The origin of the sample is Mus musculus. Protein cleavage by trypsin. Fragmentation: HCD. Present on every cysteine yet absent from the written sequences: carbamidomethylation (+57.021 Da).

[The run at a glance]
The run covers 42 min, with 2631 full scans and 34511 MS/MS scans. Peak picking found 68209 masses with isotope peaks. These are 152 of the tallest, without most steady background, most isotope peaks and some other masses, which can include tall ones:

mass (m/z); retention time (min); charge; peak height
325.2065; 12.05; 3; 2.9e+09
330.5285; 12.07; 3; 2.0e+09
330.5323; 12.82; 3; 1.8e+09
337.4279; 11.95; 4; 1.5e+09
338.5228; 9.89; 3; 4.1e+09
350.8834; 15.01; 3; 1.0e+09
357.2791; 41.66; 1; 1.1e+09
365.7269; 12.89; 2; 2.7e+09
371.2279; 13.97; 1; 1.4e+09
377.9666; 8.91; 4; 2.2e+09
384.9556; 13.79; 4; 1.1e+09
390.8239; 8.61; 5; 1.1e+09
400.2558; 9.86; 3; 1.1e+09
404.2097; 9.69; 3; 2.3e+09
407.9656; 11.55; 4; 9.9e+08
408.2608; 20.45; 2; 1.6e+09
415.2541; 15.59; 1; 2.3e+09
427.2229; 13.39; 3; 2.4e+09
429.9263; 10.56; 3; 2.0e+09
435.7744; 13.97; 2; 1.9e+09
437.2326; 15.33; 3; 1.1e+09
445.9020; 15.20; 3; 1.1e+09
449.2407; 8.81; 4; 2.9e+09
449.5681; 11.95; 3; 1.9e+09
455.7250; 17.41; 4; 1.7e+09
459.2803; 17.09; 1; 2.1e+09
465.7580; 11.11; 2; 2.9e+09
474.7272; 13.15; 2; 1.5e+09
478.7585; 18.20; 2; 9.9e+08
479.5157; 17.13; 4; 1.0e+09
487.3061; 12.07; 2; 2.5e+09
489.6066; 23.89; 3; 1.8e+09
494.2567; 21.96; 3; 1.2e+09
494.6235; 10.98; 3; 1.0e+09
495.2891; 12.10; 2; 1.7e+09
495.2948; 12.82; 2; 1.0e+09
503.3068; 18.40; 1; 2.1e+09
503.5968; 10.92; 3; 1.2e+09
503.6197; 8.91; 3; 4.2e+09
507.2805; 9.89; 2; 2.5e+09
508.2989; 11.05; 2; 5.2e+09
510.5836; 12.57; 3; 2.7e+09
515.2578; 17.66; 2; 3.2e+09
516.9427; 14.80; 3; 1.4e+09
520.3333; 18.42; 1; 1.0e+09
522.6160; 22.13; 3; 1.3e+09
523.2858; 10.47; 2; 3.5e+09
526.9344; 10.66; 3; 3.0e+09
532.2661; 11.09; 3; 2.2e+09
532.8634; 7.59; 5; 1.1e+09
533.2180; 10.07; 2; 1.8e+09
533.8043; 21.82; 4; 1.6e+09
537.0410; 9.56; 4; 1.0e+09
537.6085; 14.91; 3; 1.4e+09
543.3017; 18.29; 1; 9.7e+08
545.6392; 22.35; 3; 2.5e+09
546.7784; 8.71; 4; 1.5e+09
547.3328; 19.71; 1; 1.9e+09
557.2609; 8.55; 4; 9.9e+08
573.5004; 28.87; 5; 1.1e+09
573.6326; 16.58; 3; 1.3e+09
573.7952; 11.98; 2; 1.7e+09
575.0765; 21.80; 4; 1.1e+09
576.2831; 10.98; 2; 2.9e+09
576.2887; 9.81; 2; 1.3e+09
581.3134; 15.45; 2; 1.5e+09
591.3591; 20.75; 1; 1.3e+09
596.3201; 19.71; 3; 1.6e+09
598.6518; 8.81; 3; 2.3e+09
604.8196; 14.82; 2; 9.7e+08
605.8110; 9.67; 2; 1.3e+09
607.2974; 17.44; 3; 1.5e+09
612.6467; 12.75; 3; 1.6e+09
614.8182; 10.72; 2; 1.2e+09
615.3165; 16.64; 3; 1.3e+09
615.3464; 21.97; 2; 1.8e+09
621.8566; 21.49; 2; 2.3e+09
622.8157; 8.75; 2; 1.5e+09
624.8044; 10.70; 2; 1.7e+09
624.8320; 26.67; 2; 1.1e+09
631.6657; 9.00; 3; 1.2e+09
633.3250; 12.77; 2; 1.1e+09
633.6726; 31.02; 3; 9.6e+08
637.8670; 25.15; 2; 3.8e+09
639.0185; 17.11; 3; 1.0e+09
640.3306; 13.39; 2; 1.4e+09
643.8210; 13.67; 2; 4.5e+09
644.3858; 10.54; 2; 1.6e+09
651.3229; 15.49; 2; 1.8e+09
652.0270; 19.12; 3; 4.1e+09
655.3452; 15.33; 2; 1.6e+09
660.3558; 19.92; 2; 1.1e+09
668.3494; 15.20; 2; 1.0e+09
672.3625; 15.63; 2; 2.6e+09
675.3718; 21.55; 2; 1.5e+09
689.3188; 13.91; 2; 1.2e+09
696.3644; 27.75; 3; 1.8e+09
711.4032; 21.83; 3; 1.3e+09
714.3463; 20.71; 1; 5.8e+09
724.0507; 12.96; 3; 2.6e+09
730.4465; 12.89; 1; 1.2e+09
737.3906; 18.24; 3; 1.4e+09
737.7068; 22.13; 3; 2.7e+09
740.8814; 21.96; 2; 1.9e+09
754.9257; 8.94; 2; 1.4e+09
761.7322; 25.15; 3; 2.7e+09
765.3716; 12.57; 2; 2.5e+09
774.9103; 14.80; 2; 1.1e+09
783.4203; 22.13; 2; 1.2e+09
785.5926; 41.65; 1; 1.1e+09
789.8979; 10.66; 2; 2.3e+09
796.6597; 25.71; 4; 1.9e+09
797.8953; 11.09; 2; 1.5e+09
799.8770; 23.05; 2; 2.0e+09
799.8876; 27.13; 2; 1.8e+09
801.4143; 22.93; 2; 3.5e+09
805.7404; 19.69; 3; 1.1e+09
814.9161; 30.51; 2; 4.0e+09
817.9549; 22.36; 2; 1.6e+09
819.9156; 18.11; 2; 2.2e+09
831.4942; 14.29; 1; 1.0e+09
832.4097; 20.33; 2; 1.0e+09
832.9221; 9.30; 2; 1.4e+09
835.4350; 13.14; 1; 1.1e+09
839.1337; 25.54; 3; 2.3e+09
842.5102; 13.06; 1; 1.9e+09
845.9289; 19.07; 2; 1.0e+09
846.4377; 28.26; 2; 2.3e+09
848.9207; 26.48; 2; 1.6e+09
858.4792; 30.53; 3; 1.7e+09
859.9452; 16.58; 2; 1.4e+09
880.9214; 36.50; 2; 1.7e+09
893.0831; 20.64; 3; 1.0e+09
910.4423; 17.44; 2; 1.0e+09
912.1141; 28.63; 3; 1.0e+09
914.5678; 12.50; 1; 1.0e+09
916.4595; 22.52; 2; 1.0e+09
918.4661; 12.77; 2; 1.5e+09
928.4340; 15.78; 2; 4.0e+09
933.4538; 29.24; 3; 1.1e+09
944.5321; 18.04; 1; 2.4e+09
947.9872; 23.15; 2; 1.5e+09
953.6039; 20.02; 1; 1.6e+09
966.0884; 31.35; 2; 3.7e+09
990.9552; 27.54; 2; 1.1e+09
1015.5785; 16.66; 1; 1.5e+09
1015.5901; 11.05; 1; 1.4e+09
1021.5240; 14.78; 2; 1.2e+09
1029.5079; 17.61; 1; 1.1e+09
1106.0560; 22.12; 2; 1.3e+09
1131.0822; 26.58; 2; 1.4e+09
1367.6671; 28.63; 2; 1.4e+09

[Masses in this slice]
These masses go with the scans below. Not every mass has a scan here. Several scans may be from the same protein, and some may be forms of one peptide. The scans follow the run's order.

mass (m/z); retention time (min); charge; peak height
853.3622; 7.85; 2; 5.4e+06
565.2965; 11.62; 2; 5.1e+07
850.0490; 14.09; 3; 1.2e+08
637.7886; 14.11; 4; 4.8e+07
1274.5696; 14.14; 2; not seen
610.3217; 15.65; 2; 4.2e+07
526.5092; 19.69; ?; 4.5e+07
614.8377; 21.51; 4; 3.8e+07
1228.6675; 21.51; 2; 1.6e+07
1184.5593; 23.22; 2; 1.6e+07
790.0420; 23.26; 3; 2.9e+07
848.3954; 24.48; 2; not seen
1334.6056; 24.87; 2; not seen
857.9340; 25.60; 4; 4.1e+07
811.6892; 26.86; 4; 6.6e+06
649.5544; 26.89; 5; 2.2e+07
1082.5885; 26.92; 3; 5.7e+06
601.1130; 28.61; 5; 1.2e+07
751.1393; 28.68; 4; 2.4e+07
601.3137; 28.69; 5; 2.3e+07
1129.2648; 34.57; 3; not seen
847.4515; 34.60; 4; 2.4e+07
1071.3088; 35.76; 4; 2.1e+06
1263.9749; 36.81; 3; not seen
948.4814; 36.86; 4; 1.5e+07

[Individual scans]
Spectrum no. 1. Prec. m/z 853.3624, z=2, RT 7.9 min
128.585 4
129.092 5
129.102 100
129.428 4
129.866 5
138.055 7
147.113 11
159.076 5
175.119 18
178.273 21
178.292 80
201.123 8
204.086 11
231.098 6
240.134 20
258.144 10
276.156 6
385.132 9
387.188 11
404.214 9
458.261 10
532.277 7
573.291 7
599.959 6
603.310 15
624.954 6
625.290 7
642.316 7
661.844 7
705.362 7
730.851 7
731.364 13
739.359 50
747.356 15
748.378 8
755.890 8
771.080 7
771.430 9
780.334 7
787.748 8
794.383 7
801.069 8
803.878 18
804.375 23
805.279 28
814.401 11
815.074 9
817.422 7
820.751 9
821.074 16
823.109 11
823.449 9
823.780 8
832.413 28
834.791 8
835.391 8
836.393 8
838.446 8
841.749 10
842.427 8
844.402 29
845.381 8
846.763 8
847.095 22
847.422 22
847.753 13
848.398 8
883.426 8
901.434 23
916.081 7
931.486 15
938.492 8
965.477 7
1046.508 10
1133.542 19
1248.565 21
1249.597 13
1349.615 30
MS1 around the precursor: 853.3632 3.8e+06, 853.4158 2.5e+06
Candidates:
1. KVQQGSADSPGDDTEGD: 0.60
Annotation: y8 = 805.28 | b8 = 814.40 | b9 = 901.43 | b9-18 = 883.43

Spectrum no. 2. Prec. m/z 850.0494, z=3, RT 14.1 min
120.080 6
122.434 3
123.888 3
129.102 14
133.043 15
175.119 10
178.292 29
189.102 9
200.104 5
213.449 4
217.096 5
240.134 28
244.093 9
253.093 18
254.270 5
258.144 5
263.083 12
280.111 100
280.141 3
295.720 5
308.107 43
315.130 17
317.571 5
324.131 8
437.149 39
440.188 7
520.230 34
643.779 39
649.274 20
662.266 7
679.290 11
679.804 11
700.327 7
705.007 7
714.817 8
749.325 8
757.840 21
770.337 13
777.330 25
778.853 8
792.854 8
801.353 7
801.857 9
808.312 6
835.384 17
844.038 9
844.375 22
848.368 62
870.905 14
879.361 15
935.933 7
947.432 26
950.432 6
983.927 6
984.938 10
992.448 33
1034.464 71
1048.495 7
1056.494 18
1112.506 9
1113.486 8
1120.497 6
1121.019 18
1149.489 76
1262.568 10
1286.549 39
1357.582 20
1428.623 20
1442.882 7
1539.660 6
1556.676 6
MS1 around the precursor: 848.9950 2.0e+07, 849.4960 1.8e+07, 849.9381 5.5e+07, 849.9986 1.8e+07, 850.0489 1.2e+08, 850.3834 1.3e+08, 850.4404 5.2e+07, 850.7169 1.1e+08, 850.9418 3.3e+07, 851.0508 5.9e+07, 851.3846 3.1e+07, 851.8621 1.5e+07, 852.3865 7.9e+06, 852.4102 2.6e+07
Candidates:
1. CFEKNEAIQAAHDSVAQEGQCR: 0.99
Annotation: y1 = 175.12 | y4 = 520.23 | y5 = 649.27 | y6 = 777.33 | y7 = 848.37 | y8 = 947.43 | y9 = 1034.46 | y10 = 1149.49 | y11 = 1286.55 | y11(2+) = 643.78 | y12 = 1357.58 | y13 = 1428.62 | y13(2+) = 714.82 | y14 = 1556.68 | y14(2+) = 778.85 | y15(2+) = 835.38 | y16(2+) = 870.91 | y19(2+) = 1056.49 | y20(2+) = 1121.02 | b2 = 308.11 | b3 = 437.15 | b5 = 679.29 | b7 = 879.36 | b7(2+) = 440.19 | b8 = 992.45 | b9 = 1120.50 | b11 = 1262.57 | b12(2+) = 700.33 | b13(2+) = 757.84 | b14(2+) = 801.35 | b17(2+) = 950.43 | y14-17 = 1539.66 | y14-17(2+) = 770.34 | y18-17(2+) = 983.93 | y20-17(2+) = 1112.51 | b5-17 = 662.27 | b13-17(2+) = 749.33 | a1 = 133.04 | a2 = 280.11 | prec-18(3+) = 844.04 | prec-17(3+) = 844.38 | internal QA = 200.10 | internal EK-18 = 240.13 | internal NE = 244.09 | internal HD = 253.09 | internal EK = 258.14 | internal AAH = 280.14 | internal NEA = 315.13 | internal AHD = 324.13 | imm(F) = 120.08 | b14(2+) iso1 = 801.86

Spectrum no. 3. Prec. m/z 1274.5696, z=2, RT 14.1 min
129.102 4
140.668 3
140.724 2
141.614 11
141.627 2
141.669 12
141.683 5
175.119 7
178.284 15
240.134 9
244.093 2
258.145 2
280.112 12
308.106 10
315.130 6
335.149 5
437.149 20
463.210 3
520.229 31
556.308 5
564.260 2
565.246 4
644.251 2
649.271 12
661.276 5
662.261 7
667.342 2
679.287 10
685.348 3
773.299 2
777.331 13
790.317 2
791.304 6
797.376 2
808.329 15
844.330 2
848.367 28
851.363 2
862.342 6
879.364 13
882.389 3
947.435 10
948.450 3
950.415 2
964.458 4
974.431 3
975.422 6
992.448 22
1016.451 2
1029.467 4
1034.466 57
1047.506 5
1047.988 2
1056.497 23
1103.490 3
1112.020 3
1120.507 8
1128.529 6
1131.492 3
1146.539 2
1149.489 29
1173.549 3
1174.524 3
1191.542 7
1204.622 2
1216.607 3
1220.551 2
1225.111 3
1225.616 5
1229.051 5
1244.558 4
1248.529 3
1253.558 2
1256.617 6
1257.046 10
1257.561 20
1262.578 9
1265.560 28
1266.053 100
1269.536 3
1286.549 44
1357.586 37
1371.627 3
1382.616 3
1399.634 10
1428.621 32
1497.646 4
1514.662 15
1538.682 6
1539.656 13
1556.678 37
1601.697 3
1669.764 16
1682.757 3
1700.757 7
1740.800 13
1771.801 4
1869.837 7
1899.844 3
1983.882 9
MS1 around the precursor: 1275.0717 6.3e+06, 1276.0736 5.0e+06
The same neutral mass as scan 2, at another charge and at about the same time. The peaks in common include scan 2's y8, y9, y10, y11, y12, y13, y14 and y19(2+).
Candidates:
1. CFEKNEAIQAAHDSVAQEGQCR: 0.99
Annotation: y1 = 175.12 | y2 = 335.15 | y3 = 463.21 | y4 = 520.23 | y5 = 649.27 | y6 = 777.33 | y7 = 848.37 | y8 = 947.44 | y9 = 1034.47 | y10 = 1149.49 | y11 = 1286.55 | y12 = 1357.59 | y13 = 1428.62 | y14 = 1556.68 | y15 = 1669.76 | y16 = 1740.80 | y17 = 1869.84 | y18 = 1983.88 | y19(2+) = 1056.50 | b2 = 308.11 | b3 = 437.15 | b4 = 565.25 | b5 = 679.29 | b6 = 808.33 | b7 = 879.36 | b8 = 992.45 | b9 = 1120.51 | b10 = 1191.54 | b11 = 1262.58 | b12 = 1399.63 | b13 = 1514.66 | b14 = 1601.70 | b15 = 1700.76 | b16 = 1771.80 | b17 = 1899.84 | y9-18 = 1016.45 | y10-18 = 1131.49 | y11-17 = 1269.54 | y14-18 = 1538.68 | y14-17 = 1539.66 | y19-17(2+) = 1047.99 | y20-18(2+) = 1112.02 | b5-18 = 661.28 | b5-17 = 662.26 | b6-18 = 790.32 | b6-17 = 791.30 | b7-17 = 862.34 | b8-18 = 974.43 | b8-17 = 975.42 | b9-17 = 1103.49 | b10-17 = 1174.52 | b11-18 = 1244.56 | b12-17 = 1382.62 | b13-17 = 1497.65 | b15-18 = 1682.76 | a2 = 280.11 | a7 = 851.36 | a8 = 964.46 | prec-18(2+) = 1265.56 | prec-17(2+) = 1266.05 | internal EK-18 = 240.13 | internal NE = 244.09 | internal EK = 258.15 | internal NEA = 315.13

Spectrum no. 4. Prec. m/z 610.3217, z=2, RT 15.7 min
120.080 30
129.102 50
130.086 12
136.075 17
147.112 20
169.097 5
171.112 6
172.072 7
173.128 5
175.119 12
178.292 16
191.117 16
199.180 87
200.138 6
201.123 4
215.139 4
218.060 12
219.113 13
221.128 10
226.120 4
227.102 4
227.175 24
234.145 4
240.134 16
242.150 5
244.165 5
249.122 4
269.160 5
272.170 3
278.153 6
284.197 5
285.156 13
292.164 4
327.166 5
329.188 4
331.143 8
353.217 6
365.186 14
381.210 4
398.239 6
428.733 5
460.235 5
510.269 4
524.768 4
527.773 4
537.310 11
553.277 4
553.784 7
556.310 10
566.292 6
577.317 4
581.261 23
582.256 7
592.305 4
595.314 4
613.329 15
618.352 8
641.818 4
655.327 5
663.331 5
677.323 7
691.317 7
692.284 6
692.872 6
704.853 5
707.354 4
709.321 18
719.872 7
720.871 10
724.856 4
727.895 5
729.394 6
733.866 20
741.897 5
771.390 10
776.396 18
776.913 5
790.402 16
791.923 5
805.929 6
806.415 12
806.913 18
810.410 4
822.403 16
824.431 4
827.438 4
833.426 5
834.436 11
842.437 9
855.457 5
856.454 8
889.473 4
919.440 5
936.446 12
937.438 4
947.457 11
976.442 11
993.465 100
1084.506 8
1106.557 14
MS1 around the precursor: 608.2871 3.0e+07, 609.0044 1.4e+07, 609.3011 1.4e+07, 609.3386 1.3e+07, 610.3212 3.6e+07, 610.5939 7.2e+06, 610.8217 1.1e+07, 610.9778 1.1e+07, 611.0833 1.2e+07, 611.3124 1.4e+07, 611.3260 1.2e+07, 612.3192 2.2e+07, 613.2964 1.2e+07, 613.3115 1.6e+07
Candidates:
1. LLGNLQSESMK: 0.99
Annotation: y1 = 147.11 | y2 = 278.15 | y3 = 365.19 | y5 = 581.26 | y6 = 709.32 | y7 = 822.40 | y8 = 936.45 | y9 = 993.47 | y10 = 1106.56 | y10(2+) = 553.78 | b2 = 227.18 | b3 = 284.20 | b4 = 398.24 | b8 = 855.46 | y1-18 = 129.10 | y1-17 = 130.09 | y6-17 = 692.28 | y9-17 = 976.44 | b4-17 = 381.21 | a2 = 199.18 | internal LGN = 285.16

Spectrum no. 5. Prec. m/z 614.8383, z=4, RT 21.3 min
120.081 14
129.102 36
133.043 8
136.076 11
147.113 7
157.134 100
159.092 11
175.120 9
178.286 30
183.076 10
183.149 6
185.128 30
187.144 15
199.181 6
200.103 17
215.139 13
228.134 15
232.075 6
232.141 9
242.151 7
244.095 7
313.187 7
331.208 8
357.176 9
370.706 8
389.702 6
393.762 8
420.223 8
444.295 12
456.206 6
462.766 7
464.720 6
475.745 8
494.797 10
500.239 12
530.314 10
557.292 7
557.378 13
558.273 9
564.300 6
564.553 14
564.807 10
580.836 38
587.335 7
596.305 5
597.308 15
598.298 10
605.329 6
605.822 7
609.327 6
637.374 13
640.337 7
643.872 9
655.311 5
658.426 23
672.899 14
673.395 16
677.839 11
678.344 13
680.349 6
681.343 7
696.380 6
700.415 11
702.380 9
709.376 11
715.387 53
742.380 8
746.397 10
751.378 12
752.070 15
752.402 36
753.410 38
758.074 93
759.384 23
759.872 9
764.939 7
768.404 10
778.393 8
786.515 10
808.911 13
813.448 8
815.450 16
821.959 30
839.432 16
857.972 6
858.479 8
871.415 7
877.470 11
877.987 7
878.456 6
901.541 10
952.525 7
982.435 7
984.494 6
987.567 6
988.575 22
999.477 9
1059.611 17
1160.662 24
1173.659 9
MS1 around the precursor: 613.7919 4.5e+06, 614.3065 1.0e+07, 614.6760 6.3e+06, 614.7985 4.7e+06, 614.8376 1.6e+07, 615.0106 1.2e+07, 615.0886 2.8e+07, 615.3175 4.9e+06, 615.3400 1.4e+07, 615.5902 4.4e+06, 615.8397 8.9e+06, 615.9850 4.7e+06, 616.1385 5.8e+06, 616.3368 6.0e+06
Candidates:
1. AIQGTRDPICAITASDKTLIVGR: 0.99
Annotation: y1 = 175.12 | y2 = 232.14 | y3 = 331.21 | y4 = 444.30 | y5 = 557.38 | y6 = 658.43 | y7 = 786.52 | y7(2+) = 393.76 | y8 = 901.54 | y9 = 988.58 | y9(2+) = 494.80 | y10 = 1059.61 | y10(2+) = 530.31 | y11 = 1160.66 | y11(2+) = 580.84 | y12(2+) = 637.37 | y13(2+) = 672.90 | y16(2+) = 857.97 | y19(3+) = 696.38 | y20(3+) = 715.39 | y21(3+) = 758.07 | b2 = 185.13 | b3 = 313.19 | b7 = 742.38 | b8 = 839.43 | b8(2+) = 420.22 | b9 = 952.53 | b15(2+) = 778.39 | b20(3+) = 709.38 | b12-17(2+) = 640.34 | a2 = 157.13 | internal IT-28 = 187.14 | internal IT = 215.14 | internal CA = 232.08 | internal IQ = 242.15 | imm(C(cam)) = 133.04 | y13(2+) iso1 = 673.40 | y16(2+) iso1 = 858.48

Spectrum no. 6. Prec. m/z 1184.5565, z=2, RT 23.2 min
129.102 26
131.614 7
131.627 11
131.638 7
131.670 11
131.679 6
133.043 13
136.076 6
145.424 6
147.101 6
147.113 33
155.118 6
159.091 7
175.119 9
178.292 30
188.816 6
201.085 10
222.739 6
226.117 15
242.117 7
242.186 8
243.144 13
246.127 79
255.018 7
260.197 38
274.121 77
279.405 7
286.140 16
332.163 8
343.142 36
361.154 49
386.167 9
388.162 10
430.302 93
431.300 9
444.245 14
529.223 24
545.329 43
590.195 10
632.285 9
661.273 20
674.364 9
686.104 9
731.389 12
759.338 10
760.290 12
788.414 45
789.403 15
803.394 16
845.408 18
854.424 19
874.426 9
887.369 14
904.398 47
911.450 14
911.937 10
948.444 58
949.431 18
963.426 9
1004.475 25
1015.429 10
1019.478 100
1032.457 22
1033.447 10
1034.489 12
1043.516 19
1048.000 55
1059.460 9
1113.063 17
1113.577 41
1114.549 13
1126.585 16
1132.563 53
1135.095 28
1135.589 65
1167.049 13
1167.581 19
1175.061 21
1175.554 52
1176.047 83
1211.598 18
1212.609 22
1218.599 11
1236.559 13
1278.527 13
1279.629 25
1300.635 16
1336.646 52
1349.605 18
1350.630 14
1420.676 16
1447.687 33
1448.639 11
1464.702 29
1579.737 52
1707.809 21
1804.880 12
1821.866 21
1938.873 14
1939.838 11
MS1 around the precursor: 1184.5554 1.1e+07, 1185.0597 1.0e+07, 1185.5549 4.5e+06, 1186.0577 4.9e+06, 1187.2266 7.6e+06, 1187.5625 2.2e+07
Candidates:
1. CISWNKDQGFIACGGEDGLLK: 0.99
Annotation: y1 = 147.11 | y2 = 260.20 | y4 = 430.30 | y5 = 545.33 | y6 = 674.36 | y7 = 731.39 | y8 = 788.41 | y9 = 948.44 | y10 = 1019.48 | y11 = 1132.56 | y12 = 1279.63 | y13 = 1336.65 | y14 = 1464.70 | y15 = 1579.74 | y16 = 1707.81 | y16(2+) = 854.42 | y17 = 1821.87 | y17(2+) = 911.45 | y18(2+) = 1004.48 | y19(2+) = 1048.00 | b2 = 274.12 | b3 = 361.15 | b5 = 661.27 | b7 = 904.40 | b8 = 1032.46 | b10 = 1236.56 | b11 = 1349.61 | b12 = 1420.68 | y1-18 = 129.10 | y2-18 = 242.19 | y11-18 = 1114.55 | y14-17 = 1447.69 | y16-18(2+) = 845.41 | b3-18 = 343.14 | b4-18 = 529.22 | b7-17 = 887.37 | b8-17 = 1015.43 | a1 = 133.04 | a2 = 246.13 | prec-18(2+) = 1175.55 | prec-17(2+) = 1176.05 | internal NK = 243.14 | internal DGL = 286.14 | internal SWN = 388.16 | imm(W) = 159.09

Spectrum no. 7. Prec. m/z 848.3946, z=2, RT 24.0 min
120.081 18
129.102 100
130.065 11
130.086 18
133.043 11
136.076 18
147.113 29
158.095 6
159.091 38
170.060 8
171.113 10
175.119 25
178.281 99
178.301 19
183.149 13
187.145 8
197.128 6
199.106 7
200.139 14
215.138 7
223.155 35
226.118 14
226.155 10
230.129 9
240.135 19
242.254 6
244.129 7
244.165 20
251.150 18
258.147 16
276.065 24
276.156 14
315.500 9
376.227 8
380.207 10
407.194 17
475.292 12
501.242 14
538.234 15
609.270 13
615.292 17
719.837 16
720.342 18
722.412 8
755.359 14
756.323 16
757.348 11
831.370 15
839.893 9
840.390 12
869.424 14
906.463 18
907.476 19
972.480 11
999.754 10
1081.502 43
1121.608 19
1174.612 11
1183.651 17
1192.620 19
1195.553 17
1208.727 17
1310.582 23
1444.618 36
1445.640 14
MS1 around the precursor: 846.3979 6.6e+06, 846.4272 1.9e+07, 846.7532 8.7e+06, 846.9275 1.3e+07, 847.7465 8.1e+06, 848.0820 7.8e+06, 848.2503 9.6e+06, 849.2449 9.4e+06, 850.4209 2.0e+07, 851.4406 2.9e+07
Candidates:
1. WAKDNPDLFAMMEK: 0.99
Annotation: y1 = 147.11 | y2 = 276.16 | y3 = 407.19 | y4 = 538.23 | y5 = 609.27 | y7 = 869.42 | y9 = 1081.50 | y10 = 1195.55 | y11 = 1310.58 | y12(2+) = 719.84 | y13(2+) = 755.36 | b4 = 501.24 | b5 = 615.29 | y1-18 = 129.10 | y1-17 = 130.09 | y2-18 = 258.15 | a2 = 230.13 | prec-17(2+) = 839.89 | imm(F) = 120.08 | imm(W) = 159.09 | y12(2+) iso1 = 720.34 | prec-17(2+) iso1 = 840.39

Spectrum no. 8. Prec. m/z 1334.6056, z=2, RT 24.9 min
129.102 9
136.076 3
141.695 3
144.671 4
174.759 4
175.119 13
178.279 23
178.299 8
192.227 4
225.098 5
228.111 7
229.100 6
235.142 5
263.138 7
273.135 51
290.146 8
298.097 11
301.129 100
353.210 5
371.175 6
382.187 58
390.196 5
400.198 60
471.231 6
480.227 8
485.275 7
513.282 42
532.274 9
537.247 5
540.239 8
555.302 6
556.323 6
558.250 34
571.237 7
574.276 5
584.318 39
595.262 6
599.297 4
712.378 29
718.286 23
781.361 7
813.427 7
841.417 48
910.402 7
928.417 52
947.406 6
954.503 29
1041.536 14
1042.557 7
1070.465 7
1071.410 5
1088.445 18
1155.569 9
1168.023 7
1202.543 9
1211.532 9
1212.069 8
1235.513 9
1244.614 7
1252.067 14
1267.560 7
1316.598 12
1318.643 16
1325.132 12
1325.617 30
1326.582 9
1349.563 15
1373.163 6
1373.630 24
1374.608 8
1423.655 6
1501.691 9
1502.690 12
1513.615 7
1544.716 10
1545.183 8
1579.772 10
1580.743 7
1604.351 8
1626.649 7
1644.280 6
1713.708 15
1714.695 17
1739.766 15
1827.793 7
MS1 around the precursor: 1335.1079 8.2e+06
Candidates:
1. HYVLAQEISNYNFCPLCHSSVE selected as M+1: 0.99
Annotation: y5 = 558.25 | y6 = 718.29 | y8 = 928.42 | y9 = 1088.45 | y10 = 1235.51 | y11 = 1349.56 | y13 = 1626.65 | y14 = 1713.71 | b2 = 301.13 | b3 = 400.20 | b4 = 513.28 | b5 = 584.32 | b6 = 712.38 | b7 = 841.42 | b8 = 954.50 | b9 = 1041.54 | b10 = 1155.57 | b11 = 1318.64 | b13 = 1579.77 | b14 = 1739.77 | y5-18 = 540.24 | y8-18 = 910.40 | b3-18 = 382.19 | b20-17(2+) = 1202.54 | b21-17(2+) = 1252.07 | a2 = 273.14 | a5 = 556.32 | a7 = 813.43 | internal HS = 225.10 | internal YV-28 = 235.14 | internal YV = 263.14 | internal CH = 298.10 | internal CPL = 371.18 | internal PLCHS = 595.26 | imm(Y) = 136.08

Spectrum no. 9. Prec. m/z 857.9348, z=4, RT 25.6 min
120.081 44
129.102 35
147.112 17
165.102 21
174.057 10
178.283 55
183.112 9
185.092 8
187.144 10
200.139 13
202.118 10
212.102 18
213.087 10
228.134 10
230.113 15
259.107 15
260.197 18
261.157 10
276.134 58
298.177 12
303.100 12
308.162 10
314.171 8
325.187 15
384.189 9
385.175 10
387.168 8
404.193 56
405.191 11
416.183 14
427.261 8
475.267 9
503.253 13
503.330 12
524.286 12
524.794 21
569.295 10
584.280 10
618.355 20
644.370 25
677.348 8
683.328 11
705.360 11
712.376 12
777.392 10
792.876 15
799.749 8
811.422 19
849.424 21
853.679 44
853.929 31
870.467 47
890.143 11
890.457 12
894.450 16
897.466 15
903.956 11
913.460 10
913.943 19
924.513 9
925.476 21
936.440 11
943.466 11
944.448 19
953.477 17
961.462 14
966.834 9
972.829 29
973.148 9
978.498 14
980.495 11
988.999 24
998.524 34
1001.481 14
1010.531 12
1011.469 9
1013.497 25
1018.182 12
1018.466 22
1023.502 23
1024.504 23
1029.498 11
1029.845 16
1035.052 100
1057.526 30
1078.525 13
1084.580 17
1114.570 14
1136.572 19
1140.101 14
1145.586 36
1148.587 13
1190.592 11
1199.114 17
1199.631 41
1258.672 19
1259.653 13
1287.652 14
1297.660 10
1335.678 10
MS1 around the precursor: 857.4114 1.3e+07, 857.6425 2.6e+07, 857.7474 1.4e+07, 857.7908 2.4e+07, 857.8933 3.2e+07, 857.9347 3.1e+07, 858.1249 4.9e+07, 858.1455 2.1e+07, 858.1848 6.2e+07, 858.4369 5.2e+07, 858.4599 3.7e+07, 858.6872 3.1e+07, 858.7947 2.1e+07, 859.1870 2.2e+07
Candidates:
1. QTIGNSCGTIGLIHAVANNQDKLEFEDGSVLK: 0.99
Annotation: y1 = 147.11 | y2 = 260.20 | y6 = 618.36 | y8 = 894.45 | y9 = 1023.50 | y10 = 1136.57 | y13(3+) = 503.25 | y14(2+) = 811.42 | y16(2+) = 903.96 | y17(2+) = 953.48 | y18(2+) = 989.00 | y19(2+) = 1057.53 | y19(3+) = 705.36 | y22(2+) = 1199.11 | y22(3+) = 799.75 | y25(3+) = 890.14 | y26(3+) = 943.47 | y29(3+) = 1029.50 | b2 = 230.11 | b19(2+) = 961.46 | y1-18 = 129.10 | y18-17(2+) = 980.50 | y22-17(2+) = 1190.59 | b2-18 = 212.10 | b2-17 = 213.09 | b3-18 = 325.19 | b13-18 = 1297.66 | a2 = 202.12 | prec-17(4+) = 853.68 | imm(F) = 120.08 | prec-17(4+) iso1 = 853.93 | y9 iso1 = 1024.50

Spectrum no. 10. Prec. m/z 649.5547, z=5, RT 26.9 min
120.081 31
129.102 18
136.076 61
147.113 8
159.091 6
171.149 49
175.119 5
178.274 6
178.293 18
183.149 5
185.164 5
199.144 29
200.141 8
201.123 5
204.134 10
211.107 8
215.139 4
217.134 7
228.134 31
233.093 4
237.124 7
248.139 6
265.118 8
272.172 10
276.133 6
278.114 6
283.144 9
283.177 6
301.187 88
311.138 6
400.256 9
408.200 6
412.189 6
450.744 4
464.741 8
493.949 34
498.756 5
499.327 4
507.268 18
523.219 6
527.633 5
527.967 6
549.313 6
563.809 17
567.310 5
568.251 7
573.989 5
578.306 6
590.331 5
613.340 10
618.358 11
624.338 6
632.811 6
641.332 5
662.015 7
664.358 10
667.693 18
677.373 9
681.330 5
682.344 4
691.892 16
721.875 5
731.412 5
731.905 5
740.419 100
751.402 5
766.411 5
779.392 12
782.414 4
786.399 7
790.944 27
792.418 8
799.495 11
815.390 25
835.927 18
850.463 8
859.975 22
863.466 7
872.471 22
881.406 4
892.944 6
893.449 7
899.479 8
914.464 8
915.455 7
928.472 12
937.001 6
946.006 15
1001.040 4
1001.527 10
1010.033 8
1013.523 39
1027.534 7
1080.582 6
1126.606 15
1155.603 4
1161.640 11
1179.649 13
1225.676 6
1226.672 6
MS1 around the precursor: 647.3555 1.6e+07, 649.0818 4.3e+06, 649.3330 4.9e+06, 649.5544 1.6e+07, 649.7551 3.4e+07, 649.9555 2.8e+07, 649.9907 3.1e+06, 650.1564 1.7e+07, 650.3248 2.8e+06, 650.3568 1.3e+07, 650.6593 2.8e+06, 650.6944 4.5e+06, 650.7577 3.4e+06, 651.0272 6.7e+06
Candidates:
1. VVTQDKDINIVQFYTPFGEHLGTLKVPGK: 0.99
Annotation: y1 = 147.11 | y2 = 204.13 | y3 = 301.19 | y4 = 400.26 | y8 = 799.50 | y12(2+) = 618.36 | y13(2+) = 691.89 | y14(2+) = 740.42 | y14(3+) = 493.95 | y15(2+) = 790.94 | y15(3+) = 527.63 | y16(2+) = 872.47 | y17(2+) = 946.01 | y18(2+) = 1010.03 | b2 = 199.14 | b7 = 786.40 | b8 = 899.48 | b9 = 1013.52 | b9(2+) = 507.27 | b10 = 1126.61 | b10(2+) = 563.81 | b11 = 1225.68 | b11(2+) = 613.34 | b12(2+) = 677.37 | y1-18 = 129.10 | y3-18 = 283.18 | y14-18(2+) = 731.41 | y14-17(2+) = 731.91 | y16-18(2+) = 863.47 | y17-18(2+) = 937.00 | y18-18(2+) = 1001.04 | y18-17(2+) = 1001.53 | b9-17(2+) = 498.76 | a2 = 171.15 | internal IN-28 = 200.14 | internal VT = 201.12 | internal TL = 215.14 | internal IN = 228.13 | internal YT-28 = 237.12 | internal QF-28 = 248.14 | internal YT = 265.12 | internal QF = 276.13 | internal FY-28 = 283.14 | internal FY = 311.14 | internal FYT = 412.19 | internal PFGEH = 568.25 | internal PFGEHL = 681.33 | imm(F) = 120.08 | imm(Y) = 136.08 | y15(3+) iso1 = 527.97 | b11 iso1 = 1226.67

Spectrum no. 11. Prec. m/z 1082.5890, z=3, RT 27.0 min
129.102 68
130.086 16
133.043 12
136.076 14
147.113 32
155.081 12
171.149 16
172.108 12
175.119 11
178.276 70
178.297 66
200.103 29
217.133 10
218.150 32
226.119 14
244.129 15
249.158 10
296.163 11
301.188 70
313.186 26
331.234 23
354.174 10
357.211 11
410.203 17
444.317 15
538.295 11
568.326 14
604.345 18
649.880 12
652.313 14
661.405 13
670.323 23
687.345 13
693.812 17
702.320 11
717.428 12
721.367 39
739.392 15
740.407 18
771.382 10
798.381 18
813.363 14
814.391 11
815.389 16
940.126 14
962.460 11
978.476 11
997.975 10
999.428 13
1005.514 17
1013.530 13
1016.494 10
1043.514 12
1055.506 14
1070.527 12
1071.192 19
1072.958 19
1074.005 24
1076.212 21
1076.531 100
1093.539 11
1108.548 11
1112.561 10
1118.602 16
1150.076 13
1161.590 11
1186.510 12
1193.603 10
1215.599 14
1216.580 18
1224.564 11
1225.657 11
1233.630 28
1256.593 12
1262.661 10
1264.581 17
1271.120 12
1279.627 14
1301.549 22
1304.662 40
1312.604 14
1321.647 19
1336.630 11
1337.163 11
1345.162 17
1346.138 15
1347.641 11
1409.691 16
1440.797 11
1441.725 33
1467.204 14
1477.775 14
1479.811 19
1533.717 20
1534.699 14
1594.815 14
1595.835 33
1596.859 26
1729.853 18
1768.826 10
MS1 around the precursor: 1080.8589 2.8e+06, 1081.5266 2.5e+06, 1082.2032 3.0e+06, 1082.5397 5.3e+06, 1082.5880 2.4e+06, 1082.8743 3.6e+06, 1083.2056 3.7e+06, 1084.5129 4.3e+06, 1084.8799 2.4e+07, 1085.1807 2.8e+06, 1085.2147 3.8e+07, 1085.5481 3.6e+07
Candidates:
1. VVTQDKDINIVQFYTPFGEHLGTLKVPGK selected as M+2: 0.30
Annotation: y1 = 147.11 | y3 = 301.19 | y14 = 1479.81 | y14(2+) = 740.41 | b9 = 1013.53 | b11 = 1225.66 | y1-18 = 129.10 | y1-17 = 130.09 | b11-18(2+) = 604.35 | a2 = 171.15 | imm(Y) = 136.08

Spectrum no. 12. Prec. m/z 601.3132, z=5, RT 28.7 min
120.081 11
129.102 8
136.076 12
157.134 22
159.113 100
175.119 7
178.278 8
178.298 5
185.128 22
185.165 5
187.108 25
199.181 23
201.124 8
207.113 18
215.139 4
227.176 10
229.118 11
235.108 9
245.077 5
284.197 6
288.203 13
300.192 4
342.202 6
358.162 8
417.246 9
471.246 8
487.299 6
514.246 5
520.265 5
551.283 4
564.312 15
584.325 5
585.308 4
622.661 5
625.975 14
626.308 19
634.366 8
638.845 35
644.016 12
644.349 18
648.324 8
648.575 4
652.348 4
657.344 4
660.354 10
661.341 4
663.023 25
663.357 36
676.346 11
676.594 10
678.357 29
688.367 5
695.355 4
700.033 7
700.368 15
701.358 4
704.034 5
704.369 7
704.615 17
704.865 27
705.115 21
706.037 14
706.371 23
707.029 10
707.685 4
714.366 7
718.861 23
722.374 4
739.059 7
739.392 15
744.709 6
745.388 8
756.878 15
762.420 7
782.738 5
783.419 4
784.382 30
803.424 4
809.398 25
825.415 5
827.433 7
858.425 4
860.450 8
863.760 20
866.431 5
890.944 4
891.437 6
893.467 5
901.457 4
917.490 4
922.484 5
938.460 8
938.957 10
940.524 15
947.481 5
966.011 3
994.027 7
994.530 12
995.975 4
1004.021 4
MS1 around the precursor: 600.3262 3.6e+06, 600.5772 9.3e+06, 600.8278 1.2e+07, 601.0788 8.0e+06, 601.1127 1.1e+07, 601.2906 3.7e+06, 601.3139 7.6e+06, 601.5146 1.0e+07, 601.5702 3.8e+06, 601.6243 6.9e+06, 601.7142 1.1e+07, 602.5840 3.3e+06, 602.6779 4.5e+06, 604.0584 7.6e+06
Candidates:
1. SVLLDEILKDPEHPSKDYIMNFEIR selected as M+1: 0.99
Annotation: y1 = 175.12 | y2 = 288.20 | y3 = 417.25 | y4 = 564.31 | y5 = 678.36 | y6 = 809.40 | y7 = 922.48 | y12(2+) = 756.88 | y13(2+) = 825.42 | y15(2+) = 938.46 | y15(3+) = 625.98 | y16(2+) = 995.98 | y18(3+) = 744.71 | y21(3+) = 863.76 | y22(3+) = 901.46 | b2 = 187.11 | b3 = 300.19 | b6 = 657.34 | y5-18 = 660.35 | a2 = 159.11 | internal LLD = 342.20 | internal LDE = 358.16 | internal LLDE = 471.25 | internal PEHPSK = 676.35 | imm(F) = 120.08 | imm(Y) = 136.08 | y15(3+) iso1 = 626.31 | y15(2+) iso1 = 938.96

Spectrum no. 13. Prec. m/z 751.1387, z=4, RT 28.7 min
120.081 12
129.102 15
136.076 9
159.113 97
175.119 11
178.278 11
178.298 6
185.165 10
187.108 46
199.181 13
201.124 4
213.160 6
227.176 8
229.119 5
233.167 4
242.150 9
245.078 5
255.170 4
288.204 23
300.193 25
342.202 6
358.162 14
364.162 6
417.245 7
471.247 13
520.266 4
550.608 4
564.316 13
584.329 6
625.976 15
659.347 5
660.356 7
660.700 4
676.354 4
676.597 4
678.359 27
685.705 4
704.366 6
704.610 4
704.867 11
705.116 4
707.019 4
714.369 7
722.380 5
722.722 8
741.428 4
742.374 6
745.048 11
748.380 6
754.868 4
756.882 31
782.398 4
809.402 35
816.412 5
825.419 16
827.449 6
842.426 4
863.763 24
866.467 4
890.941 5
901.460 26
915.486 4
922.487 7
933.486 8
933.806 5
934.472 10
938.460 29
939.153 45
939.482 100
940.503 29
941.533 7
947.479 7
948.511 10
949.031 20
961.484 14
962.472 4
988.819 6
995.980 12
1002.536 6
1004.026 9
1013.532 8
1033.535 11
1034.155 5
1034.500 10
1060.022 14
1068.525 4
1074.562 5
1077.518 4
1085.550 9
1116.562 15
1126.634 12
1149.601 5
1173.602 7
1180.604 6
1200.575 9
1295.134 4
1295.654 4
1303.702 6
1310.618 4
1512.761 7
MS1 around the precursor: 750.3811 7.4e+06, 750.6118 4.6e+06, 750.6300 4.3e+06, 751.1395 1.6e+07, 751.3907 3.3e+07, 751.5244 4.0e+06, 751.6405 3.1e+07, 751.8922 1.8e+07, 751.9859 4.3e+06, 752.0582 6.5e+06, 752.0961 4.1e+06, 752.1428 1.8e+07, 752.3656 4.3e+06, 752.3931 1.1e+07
Candidates:
1. SVLLDEILKDPEHPSKDYIMNFEIR: 0.99
Annotation: y1 = 175.12 | y2 = 288.20 | y3 = 417.25 | y4 = 564.32 | y5 = 678.36 | y6 = 809.40 | y7 = 922.49 | y8 = 1085.55 | y9 = 1200.58 | y12 = 1512.76 | y12(2+) = 756.88 | y13(2+) = 825.42 | y13(3+) = 550.61 | y15(2+) = 938.46 | y15(3+) = 625.98 | y16(2+) = 995.98 | y17(2+) = 1060.02 | y17(3+) = 707.02 | y18(2+) = 1116.56 | y19(3+) = 782.40 | y21(2+) = 1295.13 | y21(3+) = 863.76 | y22(3+) = 901.46 | y23(3+) = 939.15 | b2 = 187.11 | b3 = 300.19 | b10 = 1126.63 | y5-18 = 660.36 | y8-17 = 1068.53 | y13-18(2+) = 816.41 | a2 = 159.11 | internal VL-28 = 185.17 | internal LL-28 = 199.18 | internal LD-28 = 201.12 | internal VL = 213.16 | internal LL = 227.18 | internal LD = 229.12 | internal DE = 245.08 | internal LLD = 342.20 | internal LDE = 358.16 | internal PEH = 364.16 | internal LLDE = 471.25 | internal PSKDYI = 704.37 | imm(F) = 120.08 | imm(Y) = 136.08 | y23(3+) iso1 = 939.48

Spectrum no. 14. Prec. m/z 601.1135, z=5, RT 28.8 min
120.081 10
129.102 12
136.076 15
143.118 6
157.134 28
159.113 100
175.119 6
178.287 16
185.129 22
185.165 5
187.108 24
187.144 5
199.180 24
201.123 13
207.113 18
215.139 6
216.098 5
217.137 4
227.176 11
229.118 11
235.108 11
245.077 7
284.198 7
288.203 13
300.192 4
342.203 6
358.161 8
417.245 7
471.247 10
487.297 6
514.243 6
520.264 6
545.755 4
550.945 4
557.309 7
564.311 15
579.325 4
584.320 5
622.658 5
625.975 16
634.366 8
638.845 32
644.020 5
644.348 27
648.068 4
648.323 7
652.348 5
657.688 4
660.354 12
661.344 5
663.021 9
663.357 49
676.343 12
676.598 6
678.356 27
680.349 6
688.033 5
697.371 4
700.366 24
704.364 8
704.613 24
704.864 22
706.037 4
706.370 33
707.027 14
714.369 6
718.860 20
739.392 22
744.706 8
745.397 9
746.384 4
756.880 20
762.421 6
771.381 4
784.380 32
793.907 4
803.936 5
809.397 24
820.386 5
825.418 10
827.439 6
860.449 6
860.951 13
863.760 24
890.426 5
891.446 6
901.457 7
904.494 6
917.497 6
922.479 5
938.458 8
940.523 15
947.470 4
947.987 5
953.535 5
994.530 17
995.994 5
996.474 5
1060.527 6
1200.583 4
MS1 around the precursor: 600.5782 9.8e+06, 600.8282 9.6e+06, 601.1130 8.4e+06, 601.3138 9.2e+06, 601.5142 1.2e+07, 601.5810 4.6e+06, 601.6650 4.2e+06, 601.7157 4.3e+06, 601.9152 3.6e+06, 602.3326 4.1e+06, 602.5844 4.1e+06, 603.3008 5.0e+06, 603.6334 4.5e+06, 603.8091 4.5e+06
The same neutral mass as scan 13, at another charge and at about the same time. The peaks in common include that scan's y6, y7, y9, y12(2+), y15(2+), y15(3+), y21(3+) and y22(3+).
Candidates:
1. SVLLDEILKDPEHPSKDYIMNFEIR: 0.99
Annotation: y1 = 175.12 | y2 = 288.20 | y3 = 417.25 | y4 = 564.31 | y5 = 678.36 | y6 = 809.40 | y7 = 922.48 | y9 = 1200.58 | y12(2+) = 756.88 | y15(2+) = 938.46 | y15(3+) = 625.98 | y18(3+) = 744.71 | y21(3+) = 863.76 | y22(3+) = 901.46 | b2 = 187.11 | b3 = 300.19 | b13(2+) = 745.40 | a2 = 159.11 | internal LLD = 342.20 | internal LDE = 358.16 | internal LLDE = 471.25 | internal PEHPSK = 676.34 | internal PSKDYI = 704.36 | imm(F) = 120.08 | imm(Y) = 136.08
Probably mixed in: ALVEGPLNNLRESLMQFSKPR, charge 4, m/z 600.58; its peaks: b2 = 185.13 | b3 = 284.20 | y4 = 487.30 | y5 = 634.37 | y6 = 762.42

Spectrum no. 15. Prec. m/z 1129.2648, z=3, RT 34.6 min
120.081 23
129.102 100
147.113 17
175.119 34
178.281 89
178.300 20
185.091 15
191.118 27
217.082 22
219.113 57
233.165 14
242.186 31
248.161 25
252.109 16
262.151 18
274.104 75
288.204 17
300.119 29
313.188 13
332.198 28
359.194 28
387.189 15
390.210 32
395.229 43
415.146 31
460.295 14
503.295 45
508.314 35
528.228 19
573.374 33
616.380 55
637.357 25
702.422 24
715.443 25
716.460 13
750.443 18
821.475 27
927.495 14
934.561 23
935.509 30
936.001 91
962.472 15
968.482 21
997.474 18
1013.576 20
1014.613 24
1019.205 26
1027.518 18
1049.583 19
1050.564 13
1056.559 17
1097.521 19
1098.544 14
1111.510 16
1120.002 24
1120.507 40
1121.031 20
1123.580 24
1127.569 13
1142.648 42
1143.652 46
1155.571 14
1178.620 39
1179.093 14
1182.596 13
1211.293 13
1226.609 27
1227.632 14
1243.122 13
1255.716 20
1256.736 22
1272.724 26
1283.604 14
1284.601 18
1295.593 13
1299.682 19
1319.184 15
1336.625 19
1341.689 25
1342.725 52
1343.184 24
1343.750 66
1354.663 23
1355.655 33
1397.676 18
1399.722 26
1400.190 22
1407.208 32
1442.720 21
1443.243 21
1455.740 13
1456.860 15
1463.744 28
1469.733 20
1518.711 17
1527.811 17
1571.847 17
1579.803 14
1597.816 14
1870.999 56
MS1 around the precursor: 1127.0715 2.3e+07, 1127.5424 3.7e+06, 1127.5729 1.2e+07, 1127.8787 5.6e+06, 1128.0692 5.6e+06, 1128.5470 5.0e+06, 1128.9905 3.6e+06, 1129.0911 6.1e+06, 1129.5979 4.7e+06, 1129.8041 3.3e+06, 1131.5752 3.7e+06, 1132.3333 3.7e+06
Candidates:
1. AFIKLESLETLSAEQKQQYEDLALEIFTK: 0.99
Annotation: y1 = 147.11 | y2 = 248.16 | y3 = 395.23 | y4 = 508.31 | y5 = 637.36 | y6 = 750.44 | y7 = 821.48 | y8 = 934.56 | y9 = 1049.58 | y10 = 1178.62 | y11 = 1341.69 | y12 = 1469.73 | y13 = 1597.82 | y15(2+) = 927.50 | y17(2+) = 1027.52 | y19(2+) = 1127.57 | y24(2+) = 1407.21 | y25(2+) = 1463.74 | y26(2+) = 1527.81 | y27(3+) = 1056.56 | b2 = 219.11 | b3 = 332.20 | b4 = 460.30 | b5 = 573.37 | b6 = 702.42 | b21(2+) = 1226.61 | y1-18 = 129.10 | y13-18 = 1579.80 | b9-18 = 1013.58 | a2 = 191.12 | prec-17(3+) = 1123.58 | imm(F) = 120.08

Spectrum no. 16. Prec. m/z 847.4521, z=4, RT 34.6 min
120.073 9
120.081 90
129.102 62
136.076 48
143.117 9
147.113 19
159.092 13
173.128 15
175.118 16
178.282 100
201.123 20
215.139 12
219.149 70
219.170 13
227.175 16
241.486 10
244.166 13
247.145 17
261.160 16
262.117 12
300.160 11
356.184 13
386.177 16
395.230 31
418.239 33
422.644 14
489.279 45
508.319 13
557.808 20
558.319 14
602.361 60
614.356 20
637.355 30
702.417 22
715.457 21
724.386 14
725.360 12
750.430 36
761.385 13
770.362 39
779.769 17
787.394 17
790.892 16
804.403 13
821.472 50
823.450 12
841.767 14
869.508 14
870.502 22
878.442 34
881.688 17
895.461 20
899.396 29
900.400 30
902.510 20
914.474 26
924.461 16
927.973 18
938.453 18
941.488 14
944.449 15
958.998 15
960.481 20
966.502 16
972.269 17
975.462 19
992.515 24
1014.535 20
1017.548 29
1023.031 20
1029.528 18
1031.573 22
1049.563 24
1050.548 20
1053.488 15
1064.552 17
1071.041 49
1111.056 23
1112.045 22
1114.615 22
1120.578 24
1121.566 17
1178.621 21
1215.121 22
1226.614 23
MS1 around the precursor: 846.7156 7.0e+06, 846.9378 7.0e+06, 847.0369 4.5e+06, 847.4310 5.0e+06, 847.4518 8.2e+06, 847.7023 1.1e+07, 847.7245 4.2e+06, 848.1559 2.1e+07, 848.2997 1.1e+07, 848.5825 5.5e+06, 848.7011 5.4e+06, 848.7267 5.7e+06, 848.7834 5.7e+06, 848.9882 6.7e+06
Candidates:
1. AFIKLESLETLSAEQKQQYEDLALEIFTK selected as M+1: 0.90
Annotation: y1 = 147.11 | y3 = 395.23 | y4 = 508.32 | y5 = 637.36 | y6 = 750.43 | y7 = 821.47 | y10 = 1178.62 | y18(2+) = 1071.04 | y23(3+) = 895.46 | b6 = 702.42 | b9 = 1031.57 | b18(2+) = 1023.03 | b21(2+) = 1226.61 | y1-18 = 129.10 | y13-17(2+) = 790.89 | b9-17 = 1014.54 | b10-18 = 1114.62 | b10-18(2+) = 557.81 | b11-18(2+) = 614.36 | imm(F) = 120.08 | imm(Y) = 136.08

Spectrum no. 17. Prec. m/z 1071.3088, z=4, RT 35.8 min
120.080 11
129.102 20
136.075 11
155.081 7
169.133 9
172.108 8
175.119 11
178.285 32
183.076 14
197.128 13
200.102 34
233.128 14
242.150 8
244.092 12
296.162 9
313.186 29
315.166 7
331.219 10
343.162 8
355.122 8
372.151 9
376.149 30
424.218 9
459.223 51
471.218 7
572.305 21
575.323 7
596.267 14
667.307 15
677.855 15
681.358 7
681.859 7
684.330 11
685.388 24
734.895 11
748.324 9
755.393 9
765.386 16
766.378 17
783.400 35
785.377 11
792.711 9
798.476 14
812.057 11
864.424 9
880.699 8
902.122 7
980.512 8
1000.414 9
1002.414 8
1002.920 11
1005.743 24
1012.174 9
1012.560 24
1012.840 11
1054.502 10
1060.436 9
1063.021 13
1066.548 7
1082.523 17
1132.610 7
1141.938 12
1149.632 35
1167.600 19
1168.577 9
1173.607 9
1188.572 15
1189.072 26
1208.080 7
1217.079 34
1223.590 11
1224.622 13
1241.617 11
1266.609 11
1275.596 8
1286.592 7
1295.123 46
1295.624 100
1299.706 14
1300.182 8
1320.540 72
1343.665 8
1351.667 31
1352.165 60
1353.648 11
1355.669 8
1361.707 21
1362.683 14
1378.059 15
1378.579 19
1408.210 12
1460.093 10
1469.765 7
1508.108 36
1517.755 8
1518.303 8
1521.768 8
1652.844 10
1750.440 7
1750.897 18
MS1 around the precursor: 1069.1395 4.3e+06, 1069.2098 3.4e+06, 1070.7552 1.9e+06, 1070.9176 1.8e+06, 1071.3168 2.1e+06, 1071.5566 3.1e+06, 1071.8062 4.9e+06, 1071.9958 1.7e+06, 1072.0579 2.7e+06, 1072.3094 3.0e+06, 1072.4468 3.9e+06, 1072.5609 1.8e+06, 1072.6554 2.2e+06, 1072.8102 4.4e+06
Candidates:
1. QALQGDAVPVFDLLILGVGPDGHTCSLFPDHPLLQEREK: 0.90
Annotation: y8 = 1012.56 | y9 = 1149.63 | y9(2+) = 575.32 | y11 = 1361.71 | y11(2+) = 681.36 | y18(2+) = 1082.52 | y20(2+) = 1188.57 | y20(3+) = 792.71 | y21(2+) = 1217.08 | y22(2+) = 1266.61 | y23(2+) = 1295.12 | y24(2+) = 1351.67 | y25(2+) = 1408.21 | b2 = 200.10 | b3 = 313.19 | b7 = 684.33 | b8 = 783.40 | b12 = 1241.62 | y1-18 = 129.10 | y9-17 = 1132.61 | y21-18(2+) = 1208.08 | y23-17(2+) = 1286.59 | b2-17 = 183.08 | b3-17 = 296.16 | b4-17 = 424.22 | b6-17 = 596.27 | b7-17 = 667.31 | b8-18 = 765.39 | b8-17 = 766.38 | b12-18 = 1223.59 | a2 = 172.11 | internal GDA = 244.09 | internal GDAV = 343.16 | internal QGDA = 372.15 | internal PVFD = 459.22 | internal PVFDL = 572.31 | internal PVFDLL = 685.39 | imm(F) = 120.08 | y11(2+) iso1 = 681.86 | y20(2+) iso1 = 1189.07 | y23(2+) iso1 = 1295.62 | y24(2+) iso1 = 1352.17

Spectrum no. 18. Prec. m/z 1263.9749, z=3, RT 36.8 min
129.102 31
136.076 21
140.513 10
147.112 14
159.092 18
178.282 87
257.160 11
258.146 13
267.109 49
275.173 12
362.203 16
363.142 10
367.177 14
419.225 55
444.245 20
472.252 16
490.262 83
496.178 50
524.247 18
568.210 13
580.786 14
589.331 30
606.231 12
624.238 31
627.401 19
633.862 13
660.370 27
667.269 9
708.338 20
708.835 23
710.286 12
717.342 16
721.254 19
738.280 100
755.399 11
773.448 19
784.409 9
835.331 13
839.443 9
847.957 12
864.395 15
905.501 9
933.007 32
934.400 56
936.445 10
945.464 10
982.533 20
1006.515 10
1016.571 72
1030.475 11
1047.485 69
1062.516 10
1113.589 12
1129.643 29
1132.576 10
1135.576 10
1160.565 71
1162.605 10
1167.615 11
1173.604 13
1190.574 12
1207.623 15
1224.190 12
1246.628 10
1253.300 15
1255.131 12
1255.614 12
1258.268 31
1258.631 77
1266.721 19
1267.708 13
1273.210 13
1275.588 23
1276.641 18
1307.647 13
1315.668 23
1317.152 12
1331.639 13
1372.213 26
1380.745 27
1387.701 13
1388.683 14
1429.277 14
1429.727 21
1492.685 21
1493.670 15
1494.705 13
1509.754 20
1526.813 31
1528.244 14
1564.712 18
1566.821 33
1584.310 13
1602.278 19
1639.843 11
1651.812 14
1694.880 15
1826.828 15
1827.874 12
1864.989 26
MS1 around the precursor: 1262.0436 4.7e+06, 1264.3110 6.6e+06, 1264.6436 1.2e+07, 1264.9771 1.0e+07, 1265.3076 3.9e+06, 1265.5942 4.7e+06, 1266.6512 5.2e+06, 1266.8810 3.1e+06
Candidates:
1. HENDQNPVLIDTGMYVVGIQWNHIGSVLAVAGSQK: 0.99
Annotation: y1 = 147.11 | y2 = 275.17 | y3 = 362.20 | y4 = 419.23 | y5 = 490.26 | y6 = 589.33 | y7 = 660.37 | y8 = 773.45 | y11 = 1016.57 | y12 = 1129.64 | y13 = 1266.72 | y13(2+) = 633.86 | y14 = 1380.75 | y15 = 1566.82 | y16 = 1694.88 | y16(2+) = 847.96 | y18 = 1864.99 | y18(2+) = 933.01 | y19(2+) = 982.53 | y21(2+) = 1113.59 | y23(2+) = 1207.62 | y25(2+) = 1315.67 | y26(2+) = 1372.21 | y29(2+) = 1526.81 | b2 = 267.11 | b4 = 496.18 | b5 = 624.24 | b6 = 738.28 | b7 = 835.33 | b8 = 934.40 | b9 = 1047.49 | b9(2+) = 524.25 | b10 = 1160.57 | b10(2+) = 580.79 | b11 = 1275.59 | b13(2+) = 717.34 | b14 = 1564.71 | b15(2+) = 864.40 | b16 = 1826.83 | y1-18 = 129.10 | y2-18 = 257.16 | y2-17 = 258.15 | y5-18 = 472.25 | y16-17(2+) = 839.44 | b3-18 = 363.14 | b5-18 = 606.23 | b6-17 = 721.25 | b9-17 = 1030.48 | b13-18(2+) = 708.34 | b13-17(2+) = 708.84 | a6 = 710.29 | a10 = 1132.58 | imm(Y) = 136.08 | imm(W) = 159.09

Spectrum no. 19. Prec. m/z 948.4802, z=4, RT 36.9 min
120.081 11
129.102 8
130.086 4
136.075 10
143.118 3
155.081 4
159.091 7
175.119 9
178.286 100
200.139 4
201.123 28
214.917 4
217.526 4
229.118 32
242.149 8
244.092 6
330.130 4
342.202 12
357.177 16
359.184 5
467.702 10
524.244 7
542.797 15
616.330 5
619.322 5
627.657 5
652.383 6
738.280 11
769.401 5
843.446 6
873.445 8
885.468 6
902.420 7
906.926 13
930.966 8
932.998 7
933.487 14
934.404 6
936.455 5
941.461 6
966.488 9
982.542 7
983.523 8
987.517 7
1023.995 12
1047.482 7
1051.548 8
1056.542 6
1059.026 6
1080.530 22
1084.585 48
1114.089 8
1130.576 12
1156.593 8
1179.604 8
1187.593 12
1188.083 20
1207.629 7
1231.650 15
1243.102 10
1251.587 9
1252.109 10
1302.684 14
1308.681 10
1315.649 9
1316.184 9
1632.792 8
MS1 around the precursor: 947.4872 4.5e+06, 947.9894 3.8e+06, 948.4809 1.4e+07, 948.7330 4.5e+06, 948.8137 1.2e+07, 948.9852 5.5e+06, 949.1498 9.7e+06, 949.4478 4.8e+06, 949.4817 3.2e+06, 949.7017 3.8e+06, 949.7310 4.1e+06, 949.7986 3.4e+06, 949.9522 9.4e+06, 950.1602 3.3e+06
Candidates:
1. HENDQNPVLIDTGMYVVGIQWNHIGSVLAVAGSQK selected as M+1: 0.55
Annotation: y18(2+) = 933.00 | y19(2+) = 982.54 | y23(2+) = 1207.63 | y25(2+) = 1315.65 | b6 = 738.28 | b8 = 934.40 | b8(2+) = 467.70 | b9 = 1047.48 | b9(2+) = 524.24 | y1-18 = 129.10 | y1-17 = 130.09 | imm(Y) = 136.08 | imm(W) = 159.09

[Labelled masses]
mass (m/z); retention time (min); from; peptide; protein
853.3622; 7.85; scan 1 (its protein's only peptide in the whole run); KVQQGSADSPGDDTEGD (uncertain); Tti2, if the peptide is right (rests on one peptide)
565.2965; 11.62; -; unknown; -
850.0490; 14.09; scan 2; CFEKNEAIQAAHDSVAQEGQCR; Uchl1
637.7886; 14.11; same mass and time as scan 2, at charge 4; CFEKNEAIQAAHDSVAQEGQCR; Uchl1
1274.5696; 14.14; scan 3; CFEKNEAIQAAHDSVAQEGQCR; Uchl1
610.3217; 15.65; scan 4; LLGNLQSESMK; Wdr35
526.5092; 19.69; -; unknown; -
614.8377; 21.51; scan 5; AIQGTRDPICAITASDKTLIVGR; Wdr35
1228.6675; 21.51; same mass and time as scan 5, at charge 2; AIQGTRDPICAITASDKTLIVGR; Wdr35
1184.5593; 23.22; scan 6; CISWNKDQGFIACGGEDGLLK; Wdr35
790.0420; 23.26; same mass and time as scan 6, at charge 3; CISWNKDQGFIACGGEDGLLK; Wdr35
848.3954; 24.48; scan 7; WAKDNPDLFAMMEK; Wdr35
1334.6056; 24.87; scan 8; HYVLAQEISNYNFCPLCHSSVE selected as M+1; Wdr35
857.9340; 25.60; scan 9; QTIGNSCGTIGLIHAVANNQDKLEFEDGSVLK; Uchl1
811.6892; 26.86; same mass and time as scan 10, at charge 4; VVTQDKDINIVQFYTPFGEHLGTLKVPGK; Wdr35
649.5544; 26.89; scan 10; VVTQDKDINIVQFYTPFGEHLGTLKVPGK; Wdr35
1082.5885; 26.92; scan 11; VVTQDKDINIVQFYTPFGEHLGTLKVPGK selected as M+2 (only a guess); Wdr35, if the peptide is right
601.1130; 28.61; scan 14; SVLLDEILKDPEHPSKDYIMNFEIR; Wdr35
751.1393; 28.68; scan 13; SVLLDEILKDPEHPSKDYIMNFEIR; Wdr35
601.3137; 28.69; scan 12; SVLLDEILKDPEHPSKDYIMNFEIR selected as M+1; Wdr35
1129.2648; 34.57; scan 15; AFIKLESLETLSAEQKQQYEDLALEIFTK; Wdr35
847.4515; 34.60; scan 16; AFIKLESLETLSAEQKQQYEDLALEIFTK selected as M+1; Wdr35
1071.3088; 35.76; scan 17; QALQGDAVPVFDLLILGVGPDGHTCSLFPDHPLLQEREK; Pgls
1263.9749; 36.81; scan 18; HENDQNPVLIDTGMYVVGIQWNHIGSVLAVAGSQK; Wdr35
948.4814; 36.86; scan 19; HENDQNPVLIDTGMYVVGIQWNHIGSVLAVAGSQK selected as M+1 (uncertain); Wdr35, if the peptide is right

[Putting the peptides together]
- Scans 2, 3 and 9: 2 peptides of Ubiquitin carboxyl-terminal hydrolase isozyme L1 (Uchl1, Q9R0P9). These scans cover residues 84-115 and 132-153 of its 223 residues.
- Scans 4, 5, 6, 7, 8, 10, 12, 13, 14, 15, 16 and 18: 9 peptides of WD repeat-containing protein 35 (Wdr35, Q8BND3). These scans cover residues 19-39, 241-304, 499-521, 601-614, 645-669, 733-743, 1087-1115 and 1160-1181 of its 1181 residues. Scans 11 and 19 may belong here too.